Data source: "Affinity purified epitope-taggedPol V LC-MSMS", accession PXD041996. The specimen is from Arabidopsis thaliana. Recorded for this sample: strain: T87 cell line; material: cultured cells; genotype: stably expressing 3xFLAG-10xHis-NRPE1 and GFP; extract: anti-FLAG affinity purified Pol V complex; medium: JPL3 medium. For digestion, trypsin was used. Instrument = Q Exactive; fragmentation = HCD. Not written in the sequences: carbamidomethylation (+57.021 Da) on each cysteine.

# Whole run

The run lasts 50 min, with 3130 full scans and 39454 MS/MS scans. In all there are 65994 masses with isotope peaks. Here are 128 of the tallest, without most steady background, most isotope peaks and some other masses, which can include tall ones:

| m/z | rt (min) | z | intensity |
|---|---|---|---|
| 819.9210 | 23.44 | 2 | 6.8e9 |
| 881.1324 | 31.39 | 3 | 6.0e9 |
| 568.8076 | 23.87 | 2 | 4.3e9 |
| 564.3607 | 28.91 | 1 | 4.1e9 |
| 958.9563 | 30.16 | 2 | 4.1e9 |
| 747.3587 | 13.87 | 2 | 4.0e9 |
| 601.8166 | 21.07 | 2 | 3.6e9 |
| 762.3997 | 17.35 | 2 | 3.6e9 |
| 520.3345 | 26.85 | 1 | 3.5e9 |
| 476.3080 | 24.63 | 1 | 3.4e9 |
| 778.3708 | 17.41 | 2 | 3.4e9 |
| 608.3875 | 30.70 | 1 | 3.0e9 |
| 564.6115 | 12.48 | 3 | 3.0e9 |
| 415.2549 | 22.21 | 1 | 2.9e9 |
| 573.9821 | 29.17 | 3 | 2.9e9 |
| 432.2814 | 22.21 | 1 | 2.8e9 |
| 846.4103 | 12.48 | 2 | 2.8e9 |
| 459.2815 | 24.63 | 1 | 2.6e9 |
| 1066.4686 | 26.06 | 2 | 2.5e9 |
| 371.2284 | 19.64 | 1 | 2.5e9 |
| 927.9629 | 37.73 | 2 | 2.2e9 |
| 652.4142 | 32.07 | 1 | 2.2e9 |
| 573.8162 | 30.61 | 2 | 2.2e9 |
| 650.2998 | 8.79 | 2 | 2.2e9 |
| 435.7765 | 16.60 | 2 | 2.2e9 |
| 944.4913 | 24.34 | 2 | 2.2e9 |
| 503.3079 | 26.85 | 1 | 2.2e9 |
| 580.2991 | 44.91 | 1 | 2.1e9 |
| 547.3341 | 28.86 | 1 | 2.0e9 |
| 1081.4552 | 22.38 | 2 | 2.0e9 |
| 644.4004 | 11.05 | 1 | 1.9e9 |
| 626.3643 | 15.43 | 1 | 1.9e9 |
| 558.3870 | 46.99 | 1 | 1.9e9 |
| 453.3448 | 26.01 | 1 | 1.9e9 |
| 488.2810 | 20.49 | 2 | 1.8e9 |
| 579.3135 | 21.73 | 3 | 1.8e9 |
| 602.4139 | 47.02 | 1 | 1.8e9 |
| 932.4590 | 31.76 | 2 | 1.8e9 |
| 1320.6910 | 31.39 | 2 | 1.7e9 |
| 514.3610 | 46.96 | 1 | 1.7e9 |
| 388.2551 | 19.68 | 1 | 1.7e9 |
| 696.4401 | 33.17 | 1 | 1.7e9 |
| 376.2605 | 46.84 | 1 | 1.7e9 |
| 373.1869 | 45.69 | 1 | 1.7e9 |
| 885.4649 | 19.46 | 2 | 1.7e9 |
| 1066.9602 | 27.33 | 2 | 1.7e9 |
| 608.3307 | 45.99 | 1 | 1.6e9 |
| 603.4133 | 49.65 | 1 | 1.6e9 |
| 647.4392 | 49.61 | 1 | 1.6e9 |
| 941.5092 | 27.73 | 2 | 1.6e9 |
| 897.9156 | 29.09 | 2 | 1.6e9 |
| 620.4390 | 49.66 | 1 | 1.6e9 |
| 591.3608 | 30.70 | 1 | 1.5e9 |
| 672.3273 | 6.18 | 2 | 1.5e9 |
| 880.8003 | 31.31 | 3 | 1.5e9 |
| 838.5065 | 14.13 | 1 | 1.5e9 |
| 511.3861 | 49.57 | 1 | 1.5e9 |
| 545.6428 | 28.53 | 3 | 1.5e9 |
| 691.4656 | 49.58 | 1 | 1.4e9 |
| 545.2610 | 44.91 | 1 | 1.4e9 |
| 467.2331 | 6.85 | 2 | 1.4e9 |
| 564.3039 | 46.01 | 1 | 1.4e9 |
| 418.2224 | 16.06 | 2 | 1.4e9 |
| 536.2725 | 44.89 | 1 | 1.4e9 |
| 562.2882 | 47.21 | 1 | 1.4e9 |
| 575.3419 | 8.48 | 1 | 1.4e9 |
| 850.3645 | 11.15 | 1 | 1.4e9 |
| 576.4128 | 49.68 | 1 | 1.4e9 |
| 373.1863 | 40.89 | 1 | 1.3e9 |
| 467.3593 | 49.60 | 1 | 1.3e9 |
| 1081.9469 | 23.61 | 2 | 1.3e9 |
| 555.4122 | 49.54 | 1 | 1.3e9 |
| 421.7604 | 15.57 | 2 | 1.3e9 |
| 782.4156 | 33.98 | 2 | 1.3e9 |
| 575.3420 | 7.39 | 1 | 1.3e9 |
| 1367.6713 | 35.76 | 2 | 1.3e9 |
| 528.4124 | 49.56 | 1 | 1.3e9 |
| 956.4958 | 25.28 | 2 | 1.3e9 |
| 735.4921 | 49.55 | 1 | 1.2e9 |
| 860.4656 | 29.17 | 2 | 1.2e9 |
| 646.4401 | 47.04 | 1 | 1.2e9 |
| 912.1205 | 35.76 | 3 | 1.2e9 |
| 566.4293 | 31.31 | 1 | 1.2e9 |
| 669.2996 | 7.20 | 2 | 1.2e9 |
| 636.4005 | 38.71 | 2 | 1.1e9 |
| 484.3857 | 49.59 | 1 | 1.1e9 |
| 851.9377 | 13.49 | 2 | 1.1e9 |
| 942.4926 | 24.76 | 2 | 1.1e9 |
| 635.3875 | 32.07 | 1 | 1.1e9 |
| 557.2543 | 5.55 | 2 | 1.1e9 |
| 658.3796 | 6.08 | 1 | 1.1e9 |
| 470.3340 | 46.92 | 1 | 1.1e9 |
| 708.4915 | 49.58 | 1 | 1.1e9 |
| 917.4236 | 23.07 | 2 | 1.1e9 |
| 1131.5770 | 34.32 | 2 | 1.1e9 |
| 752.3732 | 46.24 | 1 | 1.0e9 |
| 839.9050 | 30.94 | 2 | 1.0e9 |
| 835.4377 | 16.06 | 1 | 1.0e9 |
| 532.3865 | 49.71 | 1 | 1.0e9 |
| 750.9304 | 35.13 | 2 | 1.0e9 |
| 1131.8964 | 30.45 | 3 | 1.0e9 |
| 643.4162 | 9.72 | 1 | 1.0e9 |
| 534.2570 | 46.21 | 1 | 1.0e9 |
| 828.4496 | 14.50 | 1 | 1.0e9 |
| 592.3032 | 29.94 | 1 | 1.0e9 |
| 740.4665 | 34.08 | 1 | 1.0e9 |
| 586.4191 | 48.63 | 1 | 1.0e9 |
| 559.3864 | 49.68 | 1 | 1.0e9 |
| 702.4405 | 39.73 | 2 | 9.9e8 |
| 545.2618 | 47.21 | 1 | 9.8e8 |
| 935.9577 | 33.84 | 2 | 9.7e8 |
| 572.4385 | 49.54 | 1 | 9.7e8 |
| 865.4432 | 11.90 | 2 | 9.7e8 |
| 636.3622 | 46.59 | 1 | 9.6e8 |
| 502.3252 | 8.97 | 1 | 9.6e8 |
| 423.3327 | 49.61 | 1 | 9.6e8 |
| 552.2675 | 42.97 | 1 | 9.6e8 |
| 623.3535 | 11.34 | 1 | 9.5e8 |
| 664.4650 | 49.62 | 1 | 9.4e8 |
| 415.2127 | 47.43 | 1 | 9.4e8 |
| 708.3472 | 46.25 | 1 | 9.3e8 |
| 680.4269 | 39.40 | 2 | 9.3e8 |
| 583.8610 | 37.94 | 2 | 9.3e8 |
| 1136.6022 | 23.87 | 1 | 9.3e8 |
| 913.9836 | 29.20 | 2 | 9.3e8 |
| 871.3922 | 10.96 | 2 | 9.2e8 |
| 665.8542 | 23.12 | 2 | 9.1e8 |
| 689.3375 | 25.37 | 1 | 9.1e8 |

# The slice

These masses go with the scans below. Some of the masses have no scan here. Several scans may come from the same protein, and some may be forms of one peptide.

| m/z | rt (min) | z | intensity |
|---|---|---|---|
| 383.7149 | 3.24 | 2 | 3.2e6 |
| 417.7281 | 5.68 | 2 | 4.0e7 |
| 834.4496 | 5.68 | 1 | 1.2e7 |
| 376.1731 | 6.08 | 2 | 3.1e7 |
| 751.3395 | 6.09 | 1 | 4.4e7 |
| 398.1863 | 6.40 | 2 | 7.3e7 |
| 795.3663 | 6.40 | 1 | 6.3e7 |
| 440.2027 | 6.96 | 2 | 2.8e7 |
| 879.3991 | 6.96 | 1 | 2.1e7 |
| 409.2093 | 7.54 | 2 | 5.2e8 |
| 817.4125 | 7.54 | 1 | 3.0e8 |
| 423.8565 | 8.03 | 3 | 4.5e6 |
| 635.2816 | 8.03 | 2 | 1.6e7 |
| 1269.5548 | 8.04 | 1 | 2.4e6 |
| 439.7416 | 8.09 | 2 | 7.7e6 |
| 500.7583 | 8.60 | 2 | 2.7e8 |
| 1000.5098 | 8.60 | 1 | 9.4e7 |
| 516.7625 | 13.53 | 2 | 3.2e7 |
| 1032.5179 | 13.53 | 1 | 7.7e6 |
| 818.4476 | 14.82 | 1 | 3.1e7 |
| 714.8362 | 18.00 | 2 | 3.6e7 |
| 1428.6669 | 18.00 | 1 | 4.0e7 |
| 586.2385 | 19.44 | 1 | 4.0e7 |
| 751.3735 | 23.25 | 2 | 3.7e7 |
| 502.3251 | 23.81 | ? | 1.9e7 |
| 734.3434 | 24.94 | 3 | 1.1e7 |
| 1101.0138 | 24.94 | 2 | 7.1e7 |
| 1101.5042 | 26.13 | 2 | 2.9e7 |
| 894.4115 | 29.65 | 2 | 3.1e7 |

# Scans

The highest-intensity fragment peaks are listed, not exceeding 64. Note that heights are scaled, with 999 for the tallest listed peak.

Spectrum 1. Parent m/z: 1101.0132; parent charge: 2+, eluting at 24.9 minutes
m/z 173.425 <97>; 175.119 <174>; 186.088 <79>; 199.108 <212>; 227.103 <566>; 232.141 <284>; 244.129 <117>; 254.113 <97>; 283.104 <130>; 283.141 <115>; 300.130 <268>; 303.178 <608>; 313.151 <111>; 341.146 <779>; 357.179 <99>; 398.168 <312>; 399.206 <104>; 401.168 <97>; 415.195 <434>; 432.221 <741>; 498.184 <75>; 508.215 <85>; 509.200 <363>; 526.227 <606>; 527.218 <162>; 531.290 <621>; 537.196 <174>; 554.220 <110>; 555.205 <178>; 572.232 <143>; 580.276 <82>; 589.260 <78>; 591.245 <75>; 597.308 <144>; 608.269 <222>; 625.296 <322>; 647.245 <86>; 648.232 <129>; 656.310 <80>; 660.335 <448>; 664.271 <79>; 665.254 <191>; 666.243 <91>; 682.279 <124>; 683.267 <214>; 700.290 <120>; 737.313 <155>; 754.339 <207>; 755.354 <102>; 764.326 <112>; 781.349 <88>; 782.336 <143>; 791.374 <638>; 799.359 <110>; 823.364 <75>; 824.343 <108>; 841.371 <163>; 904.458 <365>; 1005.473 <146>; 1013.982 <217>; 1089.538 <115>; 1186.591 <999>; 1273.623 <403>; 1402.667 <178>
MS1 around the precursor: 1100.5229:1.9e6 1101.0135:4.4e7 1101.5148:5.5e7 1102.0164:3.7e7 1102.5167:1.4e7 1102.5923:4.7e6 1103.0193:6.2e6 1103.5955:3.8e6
Marked peaks:
y1: 175.12
y2: 232.14
y3: 303.18
y4: 432.22
y5: 531.29
y6: 660.34
y7: 791.37
y8: 904.46
y10: 1089.54
y11: 1186.59
y12: 1273.62
y13: 1402.67
y19^2+: 1013.98
b4: 401.17
b6: 572.23
b7: 700.29
b8: 799.36
y4-NH3: 415.20
y19-NH3^2+: 1005.47
b3-H2O: 254.11
b5-NH3: 498.18
b6-H2O: 554.22
b6-NH3: 555.21
b7-H2O: 682.28
b7-NH3: 683.27
b8-H2O: 781.35
b8-NH3: 782.34
a3: 244.13
int. GQ: 186.09
int. PE-CO: 199.11
int. PE: 227.10
int. PGQ: 283.14
int. NGQ: 300.13
int. PEN: 341.15
int. QVE: 357.18
int. PENG: 398.17
int. PENGQ: 526.23
int. PENGQV: 625.30
int. PGQIME: 656.31
Match: SSPENGQVESPGQIMEVEAGR (99%)

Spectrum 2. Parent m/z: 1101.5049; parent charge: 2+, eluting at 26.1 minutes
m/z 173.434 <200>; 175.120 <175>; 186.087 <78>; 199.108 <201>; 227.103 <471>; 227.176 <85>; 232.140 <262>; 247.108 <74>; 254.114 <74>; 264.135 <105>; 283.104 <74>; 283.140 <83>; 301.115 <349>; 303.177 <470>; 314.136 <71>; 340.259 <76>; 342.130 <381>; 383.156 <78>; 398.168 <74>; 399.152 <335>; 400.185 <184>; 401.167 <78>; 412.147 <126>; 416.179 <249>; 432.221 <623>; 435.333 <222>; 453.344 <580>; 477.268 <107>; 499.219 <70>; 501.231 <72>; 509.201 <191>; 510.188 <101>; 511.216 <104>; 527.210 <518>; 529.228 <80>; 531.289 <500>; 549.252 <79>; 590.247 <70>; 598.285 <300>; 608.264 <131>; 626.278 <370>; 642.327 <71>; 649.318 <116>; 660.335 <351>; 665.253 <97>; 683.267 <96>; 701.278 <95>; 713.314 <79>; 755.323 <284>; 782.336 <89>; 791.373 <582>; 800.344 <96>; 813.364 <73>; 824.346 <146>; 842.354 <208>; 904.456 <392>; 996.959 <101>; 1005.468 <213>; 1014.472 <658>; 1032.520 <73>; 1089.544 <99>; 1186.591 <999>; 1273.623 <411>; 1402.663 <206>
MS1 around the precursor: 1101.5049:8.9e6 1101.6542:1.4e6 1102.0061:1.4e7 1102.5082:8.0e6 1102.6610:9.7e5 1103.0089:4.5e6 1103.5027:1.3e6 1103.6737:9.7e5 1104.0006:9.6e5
Relative to scan 1, this peptide measures about 0.98 Da heavier. Shared peaks include scan 1's y5, y6, y7, y8, y10, y11, y12 and y13. Moved by the same mass, divided by the ion's charge: scan 1's b7 to 701.28, b8 to 800.34, y19^2+ to 1014.47.
Marked peaks:
y1: 175.12
y2: 232.14
y3: 303.18
y4: 432.22
y5: 531.29
y6: 660.34
y7: 791.37
y8: 904.46
y9: 1032.52
y10: 1089.54
y11: 1186.59
y12: 1273.62
y13: 1402.66
y19^2+: 1014.47
b4: 401.17
b7: 701.28
b8: 800.34
y6-H2O: 642.33
y19-H2O^2+: 1005.47
b3-H2O: 254.11
b4-H2O: 383.16
b7-H2O: 683.27
b8-H2O: 782.34
int. GQ: 186.09
int. PE-CO: 199.11
int. PE: 227.10
int. PGQ: 283.14
int. N(deam)GQ: 301.12
int. SPE: 314.14
int. PEN(deam): 342.13
int. PEN(deam)G: 399.15
int. N(deam)GQV: 400.19
int. PEN(deam)GQ: 527.21
int. PEN(deam)GQV: 626.28
Match: SSPEN(deam)GQVESPGQIMEVEAGR (95%)

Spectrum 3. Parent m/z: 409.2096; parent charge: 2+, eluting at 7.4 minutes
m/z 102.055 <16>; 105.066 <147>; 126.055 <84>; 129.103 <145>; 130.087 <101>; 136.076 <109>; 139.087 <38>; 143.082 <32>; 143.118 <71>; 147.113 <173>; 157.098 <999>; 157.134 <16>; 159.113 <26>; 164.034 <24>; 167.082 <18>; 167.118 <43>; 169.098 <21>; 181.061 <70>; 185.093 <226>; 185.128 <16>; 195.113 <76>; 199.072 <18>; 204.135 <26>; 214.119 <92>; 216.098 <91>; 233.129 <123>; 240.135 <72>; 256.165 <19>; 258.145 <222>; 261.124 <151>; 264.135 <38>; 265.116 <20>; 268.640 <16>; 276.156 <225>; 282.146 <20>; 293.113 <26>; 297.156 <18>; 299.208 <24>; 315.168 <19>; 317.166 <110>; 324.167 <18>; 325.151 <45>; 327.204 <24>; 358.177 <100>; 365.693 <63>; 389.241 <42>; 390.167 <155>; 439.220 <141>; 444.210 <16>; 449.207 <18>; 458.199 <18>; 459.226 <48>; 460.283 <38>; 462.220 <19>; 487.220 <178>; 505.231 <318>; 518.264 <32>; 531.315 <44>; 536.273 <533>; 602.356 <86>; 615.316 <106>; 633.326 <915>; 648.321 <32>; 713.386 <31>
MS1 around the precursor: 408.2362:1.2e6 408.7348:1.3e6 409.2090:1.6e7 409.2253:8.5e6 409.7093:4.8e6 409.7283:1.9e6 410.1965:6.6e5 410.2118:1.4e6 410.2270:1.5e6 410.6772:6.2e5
Marked peaks:
y1: 147.11
y2: 276.16
y3: 439.22
y4: 536.27
y4^2+: 268.64
y5: 633.33
y5^2+: 317.17
y6^2+: 365.69
b2: 185.09
b3: 282.15
y1-H2O: 129.10
y1-NH3: 130.09
y2-H2O: 258.15
y4-H2O: 518.26
y5-H2O: 615.32
b2-H2O: 167.08
b3-H2O: 264.14
a2: 157.10
int. PP-CO: 167.12
int. PP: 195.11
int. PY-CO: 233.13
int. PY: 261.12
int. YE: 293.11
int. PPY: 358.18
int. PYE: 390.17
int. PPYE: 487.22
imm(E): 102.06
imm(Y): 136.08
Match: SPPPYEK (99%)

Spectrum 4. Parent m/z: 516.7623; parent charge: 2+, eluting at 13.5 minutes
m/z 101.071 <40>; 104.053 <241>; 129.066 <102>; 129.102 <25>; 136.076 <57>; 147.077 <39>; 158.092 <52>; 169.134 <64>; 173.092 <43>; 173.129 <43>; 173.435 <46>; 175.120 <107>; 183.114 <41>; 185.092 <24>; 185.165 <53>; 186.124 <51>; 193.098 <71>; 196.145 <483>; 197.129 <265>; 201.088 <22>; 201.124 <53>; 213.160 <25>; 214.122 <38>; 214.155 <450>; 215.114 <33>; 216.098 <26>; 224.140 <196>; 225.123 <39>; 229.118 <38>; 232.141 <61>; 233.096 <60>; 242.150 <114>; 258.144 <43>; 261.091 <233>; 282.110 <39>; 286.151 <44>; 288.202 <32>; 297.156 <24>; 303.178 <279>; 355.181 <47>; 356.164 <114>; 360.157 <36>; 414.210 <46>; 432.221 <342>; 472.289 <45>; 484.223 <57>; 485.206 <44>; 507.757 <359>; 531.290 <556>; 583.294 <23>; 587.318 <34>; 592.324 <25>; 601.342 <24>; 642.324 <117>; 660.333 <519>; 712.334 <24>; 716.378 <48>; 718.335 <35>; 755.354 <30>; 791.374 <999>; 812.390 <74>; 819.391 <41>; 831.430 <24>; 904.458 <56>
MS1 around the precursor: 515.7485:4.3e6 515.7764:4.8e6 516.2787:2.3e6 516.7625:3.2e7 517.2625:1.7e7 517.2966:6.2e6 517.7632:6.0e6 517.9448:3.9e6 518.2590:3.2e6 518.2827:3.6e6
Against scan 1, the neutral mass is about 1168.50 Da lighter. The peaks in common include that scan's y1, y2, y3, y4, y5, y6, y7 and y8.
Marked peaks:
y1: 175.12
y2: 232.14
y3: 303.18
y4: 432.22
y5: 531.29
y6: 660.33
y7: 791.37
y8: 904.46
b2: 242.15
y1-NH3: 158.09
y2-NH3: 215.11
y3-NH3: 286.15
y4-H2O: 414.21
y6-H2O: 642.32
b2-H2O: 224.14
b2-NH3: 225.12
b3-H2O: 355.18
b3-NH3: 356.16
b4-H2O: 484.22
b4-NH3: 485.21
b5-H2O: 583.29
b6-H2O: 712.33
a1: 101.07
a2: 214.16
precursor-H2O^2+: 507.76
int. AG: 129.07
int. EA-CO: 173.09
int. EA: 201.09
int. EV-CO: 201.12
int. EV: 229.12
int. ME-CO: 233.10
int. ME: 261.09
int. MEV: 360.16
imm(M): 104.05
Match: QIMEVEAGR (99%)

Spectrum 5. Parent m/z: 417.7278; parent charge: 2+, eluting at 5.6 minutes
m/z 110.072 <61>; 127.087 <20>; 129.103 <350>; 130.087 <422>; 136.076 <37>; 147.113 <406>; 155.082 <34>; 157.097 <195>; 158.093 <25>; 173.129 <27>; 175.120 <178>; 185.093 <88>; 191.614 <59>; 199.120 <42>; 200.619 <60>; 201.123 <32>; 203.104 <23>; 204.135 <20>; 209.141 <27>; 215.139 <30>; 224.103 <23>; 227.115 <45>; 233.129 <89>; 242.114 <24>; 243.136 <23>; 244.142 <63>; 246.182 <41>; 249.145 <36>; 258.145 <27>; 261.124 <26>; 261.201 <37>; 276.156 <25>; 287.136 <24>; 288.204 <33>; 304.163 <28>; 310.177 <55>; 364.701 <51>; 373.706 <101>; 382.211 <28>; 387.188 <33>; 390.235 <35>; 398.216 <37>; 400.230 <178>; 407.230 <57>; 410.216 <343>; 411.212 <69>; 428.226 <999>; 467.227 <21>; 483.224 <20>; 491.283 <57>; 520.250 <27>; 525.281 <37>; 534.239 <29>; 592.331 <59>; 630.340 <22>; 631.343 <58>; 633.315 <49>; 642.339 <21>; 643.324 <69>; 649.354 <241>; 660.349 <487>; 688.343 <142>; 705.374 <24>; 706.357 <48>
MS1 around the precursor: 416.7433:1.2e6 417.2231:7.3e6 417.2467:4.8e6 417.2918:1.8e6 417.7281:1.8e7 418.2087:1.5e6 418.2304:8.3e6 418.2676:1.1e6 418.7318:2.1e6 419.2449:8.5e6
Marked peaks:
y1: 147.11
y2: 310.18
y3: 407.23
b2: 244.14
b4: 428.23
b5: 525.28
b6: 688.34
y1-H2O: 129.10
y1-NH3: 130.09
b2-NH3: 227.12
b4-H2O: 410.22
a4: 400.23
a6: 660.35
int. PY-CO: 233.13
int. PY: 261.12
imm(Y): 136.08
Match: RSPSPYK (95%)
Likely co-fragmented peptide: SPGTTGSVK/2 at m/z 417.22, with b2 185.09, b3 242.11, y2 246.18, y4 390.24, y5 491.28, y6 592.33, y7 649.35

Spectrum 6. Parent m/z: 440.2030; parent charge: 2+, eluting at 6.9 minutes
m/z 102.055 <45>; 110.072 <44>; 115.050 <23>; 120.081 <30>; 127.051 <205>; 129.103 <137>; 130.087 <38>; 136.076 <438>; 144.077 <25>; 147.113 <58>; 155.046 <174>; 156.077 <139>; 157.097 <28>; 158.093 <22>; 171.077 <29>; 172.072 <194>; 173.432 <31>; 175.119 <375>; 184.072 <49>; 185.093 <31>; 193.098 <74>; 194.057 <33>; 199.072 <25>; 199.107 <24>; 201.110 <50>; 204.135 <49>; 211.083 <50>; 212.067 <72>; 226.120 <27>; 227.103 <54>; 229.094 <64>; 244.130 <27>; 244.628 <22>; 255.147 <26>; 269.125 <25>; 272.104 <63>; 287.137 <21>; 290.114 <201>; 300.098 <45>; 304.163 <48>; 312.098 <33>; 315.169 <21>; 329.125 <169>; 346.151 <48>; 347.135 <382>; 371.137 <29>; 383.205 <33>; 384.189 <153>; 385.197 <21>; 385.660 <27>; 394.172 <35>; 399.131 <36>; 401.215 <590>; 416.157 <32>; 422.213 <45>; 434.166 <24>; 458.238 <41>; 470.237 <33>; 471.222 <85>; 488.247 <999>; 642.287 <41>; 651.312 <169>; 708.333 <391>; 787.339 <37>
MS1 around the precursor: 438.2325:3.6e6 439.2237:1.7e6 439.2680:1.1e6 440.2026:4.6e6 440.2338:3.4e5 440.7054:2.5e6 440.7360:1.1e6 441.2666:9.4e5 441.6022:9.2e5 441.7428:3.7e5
Marked peaks:
y1: 175.12
y2: 304.16
y3: 401.22
y4: 488.25
y4^2+: 244.63
y5: 651.31
y6: 708.33
b2: 172.07
b3: 229.09
y1-NH3: 158.09
y2-NH3: 287.14
y3-H2O: 383.21
y3-NH3: 384.19
y4-H2O: 470.24
y4-NH3: 471.22
b2-NH3: 155.05
b3-H2O: 211.08
b3-NH3: 212.07
a2: 144.08
int. SP-CO: 157.10
int. SP: 185.09
int. PE-CO: 199.11
int. PE: 227.10
imm(E): 102.06
imm(Y): 136.08
Match: GNGYSPER (99%)

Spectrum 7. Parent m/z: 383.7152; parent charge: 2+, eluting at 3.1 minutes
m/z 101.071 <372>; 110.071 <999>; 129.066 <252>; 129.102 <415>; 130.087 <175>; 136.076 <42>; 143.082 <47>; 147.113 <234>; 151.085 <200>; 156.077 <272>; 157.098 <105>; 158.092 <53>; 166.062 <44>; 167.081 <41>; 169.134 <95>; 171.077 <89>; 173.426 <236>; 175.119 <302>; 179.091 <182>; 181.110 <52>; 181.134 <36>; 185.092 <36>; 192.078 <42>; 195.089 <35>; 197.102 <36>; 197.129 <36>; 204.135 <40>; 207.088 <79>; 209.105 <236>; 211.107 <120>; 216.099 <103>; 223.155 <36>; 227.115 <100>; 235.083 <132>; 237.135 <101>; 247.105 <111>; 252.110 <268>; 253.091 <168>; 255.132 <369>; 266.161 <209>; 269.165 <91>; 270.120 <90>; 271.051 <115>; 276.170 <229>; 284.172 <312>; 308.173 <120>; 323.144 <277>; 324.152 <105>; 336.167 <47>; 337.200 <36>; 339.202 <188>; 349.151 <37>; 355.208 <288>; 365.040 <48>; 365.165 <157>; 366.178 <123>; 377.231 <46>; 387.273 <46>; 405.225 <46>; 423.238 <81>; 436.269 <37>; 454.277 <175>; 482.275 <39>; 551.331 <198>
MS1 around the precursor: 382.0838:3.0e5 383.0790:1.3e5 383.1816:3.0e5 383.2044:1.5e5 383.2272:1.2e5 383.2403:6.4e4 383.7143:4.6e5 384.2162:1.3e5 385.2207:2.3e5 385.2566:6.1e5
Marked peaks:
y1: 147.11
y2: 284.17
y3: 355.21
y4: 454.28
y5: 551.33
y5^2+: 276.17
b2: 129.07
b3: 216.10
y1-H2O: 129.10
y1-NH3: 130.09
y2-H2O: 266.16
y3-H2O: 337.20
y4-H2O: 436.27
a2: 101.07
int. VAH: 308.17
int. PVAH: 405.23
imm(H): 110.07
Match: GASPVAHK (98%)

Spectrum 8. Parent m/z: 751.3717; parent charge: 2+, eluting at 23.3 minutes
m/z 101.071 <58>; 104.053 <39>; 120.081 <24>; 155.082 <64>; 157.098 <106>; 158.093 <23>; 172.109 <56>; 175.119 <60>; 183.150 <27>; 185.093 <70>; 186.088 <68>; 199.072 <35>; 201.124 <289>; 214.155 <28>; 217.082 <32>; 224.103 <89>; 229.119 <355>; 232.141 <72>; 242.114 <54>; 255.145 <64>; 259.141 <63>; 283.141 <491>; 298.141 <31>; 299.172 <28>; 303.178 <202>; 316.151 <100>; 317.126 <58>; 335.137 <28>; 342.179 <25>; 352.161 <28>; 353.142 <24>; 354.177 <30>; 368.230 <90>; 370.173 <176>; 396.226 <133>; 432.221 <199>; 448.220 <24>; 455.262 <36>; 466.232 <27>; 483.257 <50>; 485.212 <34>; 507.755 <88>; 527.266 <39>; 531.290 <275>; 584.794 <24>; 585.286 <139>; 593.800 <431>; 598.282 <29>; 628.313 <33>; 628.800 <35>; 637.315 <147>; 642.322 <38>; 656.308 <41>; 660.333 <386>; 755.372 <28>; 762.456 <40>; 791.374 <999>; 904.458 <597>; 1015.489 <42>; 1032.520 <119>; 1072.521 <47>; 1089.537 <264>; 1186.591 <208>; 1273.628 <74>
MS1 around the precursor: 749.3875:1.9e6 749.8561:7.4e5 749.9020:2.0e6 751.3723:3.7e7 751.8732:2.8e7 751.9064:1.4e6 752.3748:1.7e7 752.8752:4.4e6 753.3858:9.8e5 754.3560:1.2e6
Compared with scan 4, the neutral mass is about 469.22 Da heavier. The peaks in common include scan 4's y1, y2, y3, y4, y5, y6, y7 and y8.
Marked peaks:
y1: 175.12
y2: 232.14
y3: 303.18
y4: 432.22
y5: 531.29
y6: 660.33
y7: 791.37
y8: 904.46
y9: 1032.52
y10: 1089.54
y11: 1186.59
y11^2+: 593.80
y12: 1273.63
y12^2+: 637.32
b2: 229.12
b3: 316.15
b6: 598.28
y1-NH3: 158.09
y6-H2O: 642.32
y9-NH3: 1015.49
y9-H2O^2+: 507.76
y10-NH3: 1072.52
y11-H2O^2+: 584.79
y11-NH3^2+: 585.29
y12-H2O^2+: 628.31
y12-NH3^2+: 628.80
b3-H2O: 298.14
a2: 201.12
int. PG: 155.08
int. SP-CO: 157.10
int. SP: 185.09
int. GQ: 186.09
int. ES-H2O: 199.07
int. ES: 217.08
int. SPG-H2O: 224.10
int. SPG: 242.11
int. PGQ: 283.14
int. GQI: 299.17
int. SPGQ: 370.17
int. PGQI: 396.23
int. PGQIM: 527.27
int. PGQIME: 656.31
imm(Q): 101.07
imm(M): 104.05
Match: VESPGQIMEVEAGR (99%)

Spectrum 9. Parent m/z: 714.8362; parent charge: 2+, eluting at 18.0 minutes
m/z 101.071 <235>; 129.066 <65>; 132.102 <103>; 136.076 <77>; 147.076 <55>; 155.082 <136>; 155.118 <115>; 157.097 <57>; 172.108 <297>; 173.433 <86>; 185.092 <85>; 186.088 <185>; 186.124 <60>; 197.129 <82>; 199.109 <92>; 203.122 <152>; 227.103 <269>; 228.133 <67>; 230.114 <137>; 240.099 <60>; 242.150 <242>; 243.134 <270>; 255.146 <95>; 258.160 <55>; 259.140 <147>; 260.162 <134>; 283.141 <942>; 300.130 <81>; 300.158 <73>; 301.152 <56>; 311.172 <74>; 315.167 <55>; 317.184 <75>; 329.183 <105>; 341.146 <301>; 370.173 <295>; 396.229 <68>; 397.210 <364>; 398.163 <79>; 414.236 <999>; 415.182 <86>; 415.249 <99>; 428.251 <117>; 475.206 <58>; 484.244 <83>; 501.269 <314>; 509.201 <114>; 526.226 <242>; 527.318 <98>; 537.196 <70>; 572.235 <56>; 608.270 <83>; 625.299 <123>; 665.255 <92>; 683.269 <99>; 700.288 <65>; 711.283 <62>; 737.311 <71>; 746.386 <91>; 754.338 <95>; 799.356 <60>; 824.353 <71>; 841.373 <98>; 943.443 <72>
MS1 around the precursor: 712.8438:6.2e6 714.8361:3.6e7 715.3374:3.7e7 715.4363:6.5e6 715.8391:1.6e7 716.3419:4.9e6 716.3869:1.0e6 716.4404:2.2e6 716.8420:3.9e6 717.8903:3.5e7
Against scan 1, the neutral mass is about 772.35 Da lighter. Recurring here: scan 1's b6, b7 and b8. Moved by the same mass: scan 1's y8 to 132.10 (y1 here), y10 to 317.18 (y3 here), y11 to 414.24 (y4 here), y12 to 501.27 (y5 here).
Marked peaks:
y1: 132.10
y2: 260.16
y3: 317.18
y4: 414.24
y5: 501.27
b6: 572.24
b7: 700.29
b8: 799.36
y2-H2O: 242.15
y2-NH3: 243.13
y3-NH3: 300.16
y4-NH3: 397.21
y5-NH3: 484.24
b7-NH3: 683.27
a2: 147.08
int. PGQ: 283.14
int. NGQ: 300.13
int. PEN: 341.15
int. SPGQ: 370.17
int. PENGQ: 526.23
int. PENGQV: 625.30
imm(Q): 101.07
Match: SSPENGQVESPGQI (99%)

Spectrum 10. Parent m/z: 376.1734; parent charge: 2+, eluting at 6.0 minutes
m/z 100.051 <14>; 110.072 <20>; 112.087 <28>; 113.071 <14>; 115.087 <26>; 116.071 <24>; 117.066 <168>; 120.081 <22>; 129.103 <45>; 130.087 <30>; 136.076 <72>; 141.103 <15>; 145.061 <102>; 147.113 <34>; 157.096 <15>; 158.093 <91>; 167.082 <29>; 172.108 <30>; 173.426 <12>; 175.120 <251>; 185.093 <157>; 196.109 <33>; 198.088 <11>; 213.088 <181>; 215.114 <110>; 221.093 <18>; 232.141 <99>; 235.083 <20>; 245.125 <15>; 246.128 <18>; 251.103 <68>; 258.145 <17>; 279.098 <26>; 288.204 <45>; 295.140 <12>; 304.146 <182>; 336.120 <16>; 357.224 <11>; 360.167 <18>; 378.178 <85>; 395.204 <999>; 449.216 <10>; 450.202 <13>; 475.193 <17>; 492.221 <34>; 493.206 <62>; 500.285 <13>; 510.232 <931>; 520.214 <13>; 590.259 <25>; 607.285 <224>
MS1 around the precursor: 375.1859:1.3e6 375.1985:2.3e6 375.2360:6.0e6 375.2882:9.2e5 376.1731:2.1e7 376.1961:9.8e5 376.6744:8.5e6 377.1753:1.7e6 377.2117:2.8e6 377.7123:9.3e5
Marked peaks:
y1: 175.12
y2: 232.14
y3: 395.20
y4: 510.23
y5: 607.29
y5^2+: 304.15
b2: 145.06
y1-NH3: 158.09
y2-NH3: 215.11
y3-NH3: 378.18
y4-H2O: 492.22
y4-NH3: 493.21
y5-NH3: 590.26
y5-H2O^2+: 295.14
a2: 117.07
int. SP-CO: 157.10
int. SP-H2O: 167.08
int. SP: 185.09
int. PD: 213.09
int. YG: 221.09
int. DY-CO: 251.10
int. DY: 279.10
int. DYG: 336.12
imm(R-NH3): 112.09
imm(Y): 136.08
Match: GSPDYGR (95%)

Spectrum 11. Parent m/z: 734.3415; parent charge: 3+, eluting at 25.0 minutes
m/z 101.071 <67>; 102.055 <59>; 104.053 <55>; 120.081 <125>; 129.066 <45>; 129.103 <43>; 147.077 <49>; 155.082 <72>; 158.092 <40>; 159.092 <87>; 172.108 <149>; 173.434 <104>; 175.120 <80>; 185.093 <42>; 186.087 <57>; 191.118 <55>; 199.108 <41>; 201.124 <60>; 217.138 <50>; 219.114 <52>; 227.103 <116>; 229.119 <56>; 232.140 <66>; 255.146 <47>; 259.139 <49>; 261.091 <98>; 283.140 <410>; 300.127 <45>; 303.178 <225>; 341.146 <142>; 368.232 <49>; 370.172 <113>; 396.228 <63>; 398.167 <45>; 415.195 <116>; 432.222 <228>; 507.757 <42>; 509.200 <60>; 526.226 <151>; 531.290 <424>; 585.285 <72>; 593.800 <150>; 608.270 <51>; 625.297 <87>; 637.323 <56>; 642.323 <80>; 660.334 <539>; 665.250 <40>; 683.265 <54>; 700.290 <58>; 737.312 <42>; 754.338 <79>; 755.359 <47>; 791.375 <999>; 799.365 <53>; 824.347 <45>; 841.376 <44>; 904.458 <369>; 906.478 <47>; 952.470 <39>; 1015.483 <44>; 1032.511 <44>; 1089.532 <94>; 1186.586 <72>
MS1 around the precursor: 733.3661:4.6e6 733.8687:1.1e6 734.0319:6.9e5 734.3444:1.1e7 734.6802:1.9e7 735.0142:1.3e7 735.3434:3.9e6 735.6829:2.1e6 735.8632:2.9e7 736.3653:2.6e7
The same neutral mass as scan 1, at another charge and at about the same time. The peaks in common include that scan's y3, y4, y5, y6, y7, y8, y10 and y11.
Marked peaks:
y1: 175.12
y2: 232.14
y3: 303.18
y4: 432.22
y5: 531.29
y6: 660.33
y7: 791.38
y8: 904.46
y9: 1032.51
y10: 1089.53
y11: 1186.59
y11^2+: 593.80
y12^2+: 637.32
b7: 700.29
b8: 799.37
y1-NH3: 158.09
y4-NH3: 415.20
y6-H2O: 642.32
y9-NH3: 1015.48
y9-H2O^2+: 507.76
y11-NH3^2+: 585.29
b7-NH3: 683.27
a2: 147.08
int. AG: 129.07
int. PG: 155.08
int. SP: 185.09
int. GQ: 186.09
int. PE-CO: 199.11
int. VE-CO: 201.12
int. PE: 227.10
int. VE: 229.12
int. ME: 261.09
int. PGQ: 283.14
int. PEN: 341.15
int. SPGQ: 370.17
int. PGQI: 396.23
int. PENG: 398.17
int. PENGQ: 526.23
int. PENGQV: 625.30
imm(Q): 101.07
imm(E): 102.06
imm(M): 104.05
Match: SSPENGQVESPGQIMEVEAGR (90%)

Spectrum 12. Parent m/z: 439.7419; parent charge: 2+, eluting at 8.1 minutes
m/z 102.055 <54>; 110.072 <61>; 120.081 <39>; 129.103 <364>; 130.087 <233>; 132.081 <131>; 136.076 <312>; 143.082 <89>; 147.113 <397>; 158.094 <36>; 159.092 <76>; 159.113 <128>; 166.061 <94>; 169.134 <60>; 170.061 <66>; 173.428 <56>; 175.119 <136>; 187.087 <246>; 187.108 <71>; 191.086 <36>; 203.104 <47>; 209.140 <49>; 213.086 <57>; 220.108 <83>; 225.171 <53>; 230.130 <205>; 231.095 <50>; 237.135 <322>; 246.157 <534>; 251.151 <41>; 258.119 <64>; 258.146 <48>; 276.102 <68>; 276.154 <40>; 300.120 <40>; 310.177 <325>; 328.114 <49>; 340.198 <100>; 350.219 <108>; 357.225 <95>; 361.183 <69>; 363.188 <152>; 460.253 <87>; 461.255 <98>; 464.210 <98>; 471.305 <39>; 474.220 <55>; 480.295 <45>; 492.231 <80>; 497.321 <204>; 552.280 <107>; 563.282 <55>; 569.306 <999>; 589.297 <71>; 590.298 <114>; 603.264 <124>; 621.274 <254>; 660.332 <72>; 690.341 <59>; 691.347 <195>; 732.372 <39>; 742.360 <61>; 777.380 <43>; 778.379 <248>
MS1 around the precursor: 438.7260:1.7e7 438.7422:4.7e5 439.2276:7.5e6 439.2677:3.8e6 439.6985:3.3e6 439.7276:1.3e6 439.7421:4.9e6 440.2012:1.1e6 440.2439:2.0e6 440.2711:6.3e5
Marked peaks:
y1: 147.11
y2: 310.18
b3: 357.23
b5: 569.31
b6: 732.37
y1-H2O: 129.10
y1-NH3: 130.09
b3-NH3: 340.20
b5-NH3: 552.28
b5-H2O^2+: 276.15
int. SPD: 300.12
imm(Y): 136.08
Match: RLSPDYK (70%)

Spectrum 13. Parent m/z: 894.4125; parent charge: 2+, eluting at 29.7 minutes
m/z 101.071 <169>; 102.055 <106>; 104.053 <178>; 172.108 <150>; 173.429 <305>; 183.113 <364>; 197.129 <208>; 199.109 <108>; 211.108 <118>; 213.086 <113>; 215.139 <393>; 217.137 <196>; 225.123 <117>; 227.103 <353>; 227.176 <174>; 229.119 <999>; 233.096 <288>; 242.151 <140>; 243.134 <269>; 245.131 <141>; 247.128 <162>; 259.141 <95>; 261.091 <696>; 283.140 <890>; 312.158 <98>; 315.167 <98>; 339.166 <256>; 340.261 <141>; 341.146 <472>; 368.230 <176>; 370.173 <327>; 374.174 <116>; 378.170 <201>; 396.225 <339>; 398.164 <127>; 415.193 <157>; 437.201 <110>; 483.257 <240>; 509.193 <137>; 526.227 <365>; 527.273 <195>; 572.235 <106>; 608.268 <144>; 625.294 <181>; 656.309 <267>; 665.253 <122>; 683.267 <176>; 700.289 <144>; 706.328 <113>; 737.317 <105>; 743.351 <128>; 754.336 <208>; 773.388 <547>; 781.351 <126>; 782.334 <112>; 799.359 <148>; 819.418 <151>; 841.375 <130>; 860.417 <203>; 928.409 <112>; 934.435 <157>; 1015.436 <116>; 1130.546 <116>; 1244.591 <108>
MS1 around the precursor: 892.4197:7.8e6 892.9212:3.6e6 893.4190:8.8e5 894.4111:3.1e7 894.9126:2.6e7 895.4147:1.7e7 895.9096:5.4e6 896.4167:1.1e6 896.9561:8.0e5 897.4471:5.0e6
Against scan 9, this peptide measures about 359.15 Da heavier. Recurring here: scan 9's b6, b7 and b8. Moved by the same mass: that scan's y4 to 773.39 (y7 here), y5 to 860.42 (y8 here).
Marked peaks:
y2: 247.13
y3: 378.17
y7: 773.39
y8: 860.42
b6: 572.24
b7: 700.29
b8: 799.36
b9: 928.41
b10: 1015.44
y2-H2O: 229.12
b7-NH3: 683.27
b8-H2O: 781.35
b8-NH3: 782.33
int. PGQ: 283.14
int. PEN: 341.15
int. SPGQ: 370.17
int. IME: 374.17
int. PGQI: 396.23
int. PENG: 398.16
int. PENGQ: 526.23
int. PENGQV: 625.29
int. PGQIME: 656.31
imm(Q): 101.07
imm(E): 102.06
imm(M): 104.05
Match: SSPENGQVESPGQIMEV (90%)

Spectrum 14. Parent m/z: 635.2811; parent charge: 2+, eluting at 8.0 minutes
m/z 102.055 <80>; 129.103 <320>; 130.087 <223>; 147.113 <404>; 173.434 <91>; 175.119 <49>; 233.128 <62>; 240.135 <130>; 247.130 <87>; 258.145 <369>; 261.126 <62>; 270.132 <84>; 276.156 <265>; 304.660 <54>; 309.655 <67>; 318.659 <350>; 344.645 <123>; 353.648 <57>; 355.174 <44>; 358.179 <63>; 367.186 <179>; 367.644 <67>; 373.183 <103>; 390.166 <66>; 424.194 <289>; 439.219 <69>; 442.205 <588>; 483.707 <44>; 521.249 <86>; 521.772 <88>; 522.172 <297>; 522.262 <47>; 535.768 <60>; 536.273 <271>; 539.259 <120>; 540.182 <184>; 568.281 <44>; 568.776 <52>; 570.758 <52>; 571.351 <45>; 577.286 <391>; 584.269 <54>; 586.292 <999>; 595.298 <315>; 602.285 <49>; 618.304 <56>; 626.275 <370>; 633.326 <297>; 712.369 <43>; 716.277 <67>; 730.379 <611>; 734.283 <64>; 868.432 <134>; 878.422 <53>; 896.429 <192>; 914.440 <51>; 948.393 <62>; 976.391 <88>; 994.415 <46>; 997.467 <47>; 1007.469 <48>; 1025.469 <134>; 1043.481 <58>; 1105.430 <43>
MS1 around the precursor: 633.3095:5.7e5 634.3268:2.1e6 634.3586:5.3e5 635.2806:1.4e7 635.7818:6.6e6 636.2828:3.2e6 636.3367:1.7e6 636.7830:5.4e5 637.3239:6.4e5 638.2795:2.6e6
Against scan 3, the neutral mass is about 452.14 Da heavier. Shared peaks include scan 3's y1, y2, y3, y4 and y5. Shifted by that mass: scan 3's b3 to 734.28 (b6 here).
Marked peaks:
y1: 147.11
y2: 276.16
y3: 439.22
y4: 536.27
y5: 633.33
y6: 730.38
y9^2+: 570.76
b3: 373.18
b4: 540.18
b6: 734.28
b6^2+: 367.64
y1-H2O: 129.10
y1-NH3: 130.09
y2-H2O: 258.15
y6-H2O: 712.37
y9-H3PO4^2+: 521.77
b3-H2O: 355.17
b4-H3PO4: 442.21
b4-H2O: 522.17
b5-H3PO4: 539.26
b5-H3PO4^2+: 270.13
b6-H2O: 716.28
b6-H3PO4^2+: 318.66
b7-H3PO4^2+: 367.19
b8-H3PO4: 896.43
b8-H2O: 976.39
b9-H3PO4: 1025.47
b9-H2O: 1105.43
a1: 102.06
precursor-H3PO4^2+: 586.29
precursor-H2O^2+: 626.28
int. PY-CO: 233.13
int. PY: 261.13
int. PPY: 358.18
int. PYE: 390.17
int. PPPYE: 584.27
Match: ESRS(ph)PPPYEK (99%)

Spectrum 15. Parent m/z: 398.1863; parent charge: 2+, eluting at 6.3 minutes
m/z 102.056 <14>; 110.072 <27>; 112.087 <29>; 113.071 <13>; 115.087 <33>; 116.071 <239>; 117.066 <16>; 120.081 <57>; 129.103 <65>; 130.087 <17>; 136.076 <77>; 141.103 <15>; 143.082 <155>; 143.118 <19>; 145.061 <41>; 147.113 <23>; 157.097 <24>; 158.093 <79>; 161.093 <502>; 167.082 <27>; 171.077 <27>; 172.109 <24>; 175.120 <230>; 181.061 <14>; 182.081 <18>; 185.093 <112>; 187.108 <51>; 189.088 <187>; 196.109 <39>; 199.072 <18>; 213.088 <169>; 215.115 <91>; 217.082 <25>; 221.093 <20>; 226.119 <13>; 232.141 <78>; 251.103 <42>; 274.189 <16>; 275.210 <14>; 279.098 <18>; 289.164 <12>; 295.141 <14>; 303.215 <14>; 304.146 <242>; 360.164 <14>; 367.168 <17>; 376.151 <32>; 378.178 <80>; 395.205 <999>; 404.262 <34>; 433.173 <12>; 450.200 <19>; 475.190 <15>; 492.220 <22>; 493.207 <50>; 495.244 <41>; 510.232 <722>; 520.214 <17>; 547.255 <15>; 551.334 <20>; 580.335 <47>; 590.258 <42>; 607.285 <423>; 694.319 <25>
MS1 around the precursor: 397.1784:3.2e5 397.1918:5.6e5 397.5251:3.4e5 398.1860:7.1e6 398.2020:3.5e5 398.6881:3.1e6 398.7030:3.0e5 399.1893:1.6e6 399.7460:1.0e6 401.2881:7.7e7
Marked peaks:
y1: 175.12
y2: 232.14
y3: 395.21
y4: 510.23
y5: 607.29
y5^2+: 304.15
y6: 694.32
b2: 189.09
y1-NH3: 158.09
y2-NH3: 215.12
y3-NH3: 378.18
y4-H2O: 492.22
y4-NH3: 493.21
y5-NH3: 590.26
y5-H2O^2+: 295.14
b2-H2O: 171.08
a2: 161.09
int. SP-CO: 157.10
int. SP-H2O: 167.08
int. SP: 185.09
int. PD: 213.09
int. YG: 221.09
int. DY-CO: 251.10
int. DY: 279.10
int. PDY: 376.15
int. PDYG: 433.17
imm(R-NH3): 112.09
imm(Y): 136.08
Match: TSPDYGR (99%)

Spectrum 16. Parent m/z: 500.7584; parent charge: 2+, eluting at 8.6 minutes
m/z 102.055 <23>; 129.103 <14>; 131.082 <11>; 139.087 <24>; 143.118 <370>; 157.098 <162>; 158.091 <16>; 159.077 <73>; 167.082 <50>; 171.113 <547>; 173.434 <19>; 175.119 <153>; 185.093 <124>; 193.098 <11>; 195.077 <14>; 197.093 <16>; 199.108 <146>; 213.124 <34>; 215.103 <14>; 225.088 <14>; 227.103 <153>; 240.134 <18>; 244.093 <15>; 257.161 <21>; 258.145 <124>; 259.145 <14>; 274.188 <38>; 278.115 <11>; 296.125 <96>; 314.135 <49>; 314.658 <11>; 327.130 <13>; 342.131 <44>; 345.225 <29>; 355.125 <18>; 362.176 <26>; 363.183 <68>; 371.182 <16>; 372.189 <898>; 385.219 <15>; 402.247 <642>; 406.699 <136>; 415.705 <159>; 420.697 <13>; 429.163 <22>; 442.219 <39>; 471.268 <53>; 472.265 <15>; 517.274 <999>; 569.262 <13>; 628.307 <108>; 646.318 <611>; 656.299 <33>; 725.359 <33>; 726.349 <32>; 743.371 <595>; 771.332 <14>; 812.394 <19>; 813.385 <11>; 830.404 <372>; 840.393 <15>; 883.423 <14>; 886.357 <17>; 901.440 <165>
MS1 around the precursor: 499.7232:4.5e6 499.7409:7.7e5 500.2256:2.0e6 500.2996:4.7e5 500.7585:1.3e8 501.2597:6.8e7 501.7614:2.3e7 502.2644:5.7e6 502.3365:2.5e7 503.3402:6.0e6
Marked peaks:
y1: 175.12
y2: 274.19
y3: 345.23
y4: 402.25
y5: 517.27
y6: 646.32
y7: 743.37
y7^2+: 372.19
y8: 830.40
y8^2+: 415.71
y9: 901.44
b2: 171.11
b3: 258.15
y1-NH3: 158.09
y2-NH3: 257.16
y4-NH3: 385.22
y6-H2O: 628.31
y6-H2O^2+: 314.66
y7-H2O: 725.36
y7-NH3: 726.35
y7-H2O^2+: 363.18
y8-H2O: 812.39
y8-H2O^2+: 406.70
y9-H2O: 883.42
y9-H2O^2+: 442.22
b3-H2O: 240.13
a2: 143.12
int. AS-CO: 131.08
int. SP-CO: 157.10
int. AS: 159.08
int. SP-H2O: 167.08
int. SP: 185.09
int. PE-CO: 199.11
int. PE: 227.10
int. N(deam)GA: 244.09
int. SPE-H2O: 296.13
int. SPE: 314.14
int. PEN(deam): 342.13
int. SPEN(deam): 429.16
int. PEN(deam)GAV: 569.26
imm(E): 102.06
Match: VASPEN(deam)GAVR (99%)

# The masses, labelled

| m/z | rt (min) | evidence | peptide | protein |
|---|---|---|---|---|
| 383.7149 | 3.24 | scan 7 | GASPVAHK | RS41 |
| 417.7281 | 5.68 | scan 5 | RSPSPYK | RS41 (or a close relative) |
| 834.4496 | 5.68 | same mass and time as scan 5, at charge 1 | RSPSPYK | RS41 (or a close relative) |
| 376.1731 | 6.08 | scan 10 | GSPDYGR | RS41 (or a close relative) |
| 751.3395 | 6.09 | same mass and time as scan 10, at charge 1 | GSPDYGR | RS41 (or a close relative) |
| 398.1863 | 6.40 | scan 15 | TSPDYGR | RS41 (or a close relative) |
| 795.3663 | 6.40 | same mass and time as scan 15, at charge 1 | TSPDYGR | RS41 (or a close relative) |
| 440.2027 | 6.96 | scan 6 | GNGYSPER | RS41 |
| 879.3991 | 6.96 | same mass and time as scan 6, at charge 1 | GNGYSPER | RS41 |
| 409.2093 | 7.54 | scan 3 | SPPPYEK | RS41 |
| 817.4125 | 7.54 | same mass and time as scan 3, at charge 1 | SPPPYEK | RS41 |
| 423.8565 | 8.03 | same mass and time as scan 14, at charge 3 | ESRS(ph)PPPYEK | RS41 |
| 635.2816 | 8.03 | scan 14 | ESRS(ph)PPPYEK | RS41 |
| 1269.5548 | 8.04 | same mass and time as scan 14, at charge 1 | ESRS(ph)PPPYEK | RS41 |
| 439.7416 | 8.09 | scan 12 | RLSPDYK (uncertain) | RS41, if the peptide is right |
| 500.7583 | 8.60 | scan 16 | VASPEN(deam)GAVR | RS41 |
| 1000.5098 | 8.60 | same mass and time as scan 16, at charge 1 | VASPEN(deam)GAVR | RS41 |
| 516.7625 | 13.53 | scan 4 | QIMEVEAGR | RS41 |
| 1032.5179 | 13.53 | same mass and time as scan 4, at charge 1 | QIMEVEAGR | RS41 |
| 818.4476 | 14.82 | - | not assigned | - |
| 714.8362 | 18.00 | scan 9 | SSPENGQVESPGQI | RS41 |
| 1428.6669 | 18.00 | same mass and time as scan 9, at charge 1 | SSPENGQVESPGQI | RS41 |
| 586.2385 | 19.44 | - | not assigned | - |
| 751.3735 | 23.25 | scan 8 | VESPGQIMEVEAGR | RS41 |
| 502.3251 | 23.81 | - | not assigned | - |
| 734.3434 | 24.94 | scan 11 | SSPENGQVESPGQIMEVEAGR | RS41 |
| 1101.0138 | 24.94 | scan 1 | SSPENGQVESPGQIMEVEAGR | RS41 |
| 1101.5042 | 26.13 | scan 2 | SSPEN(deam)GQVESPGQIMEVEAGR | RS41 |
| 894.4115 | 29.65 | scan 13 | SSPENGQVESPGQIMEV | RS41 |

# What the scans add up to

- Scans 1, 2, 3, 4, 5, 6, 7, 8, 9, 10, 11, 13, 14, 15 and 16: 13 peptides of Serine/arginine-rich splicing factor RS41 (RS41, P92966). These scans cover residues 173-180, 201-215, 219-225, 228-234, 252-261, 271-280 and 315-335 of its 356 residues. 3 of the peptides could also come from a close relative. Scan 12 may belong here too.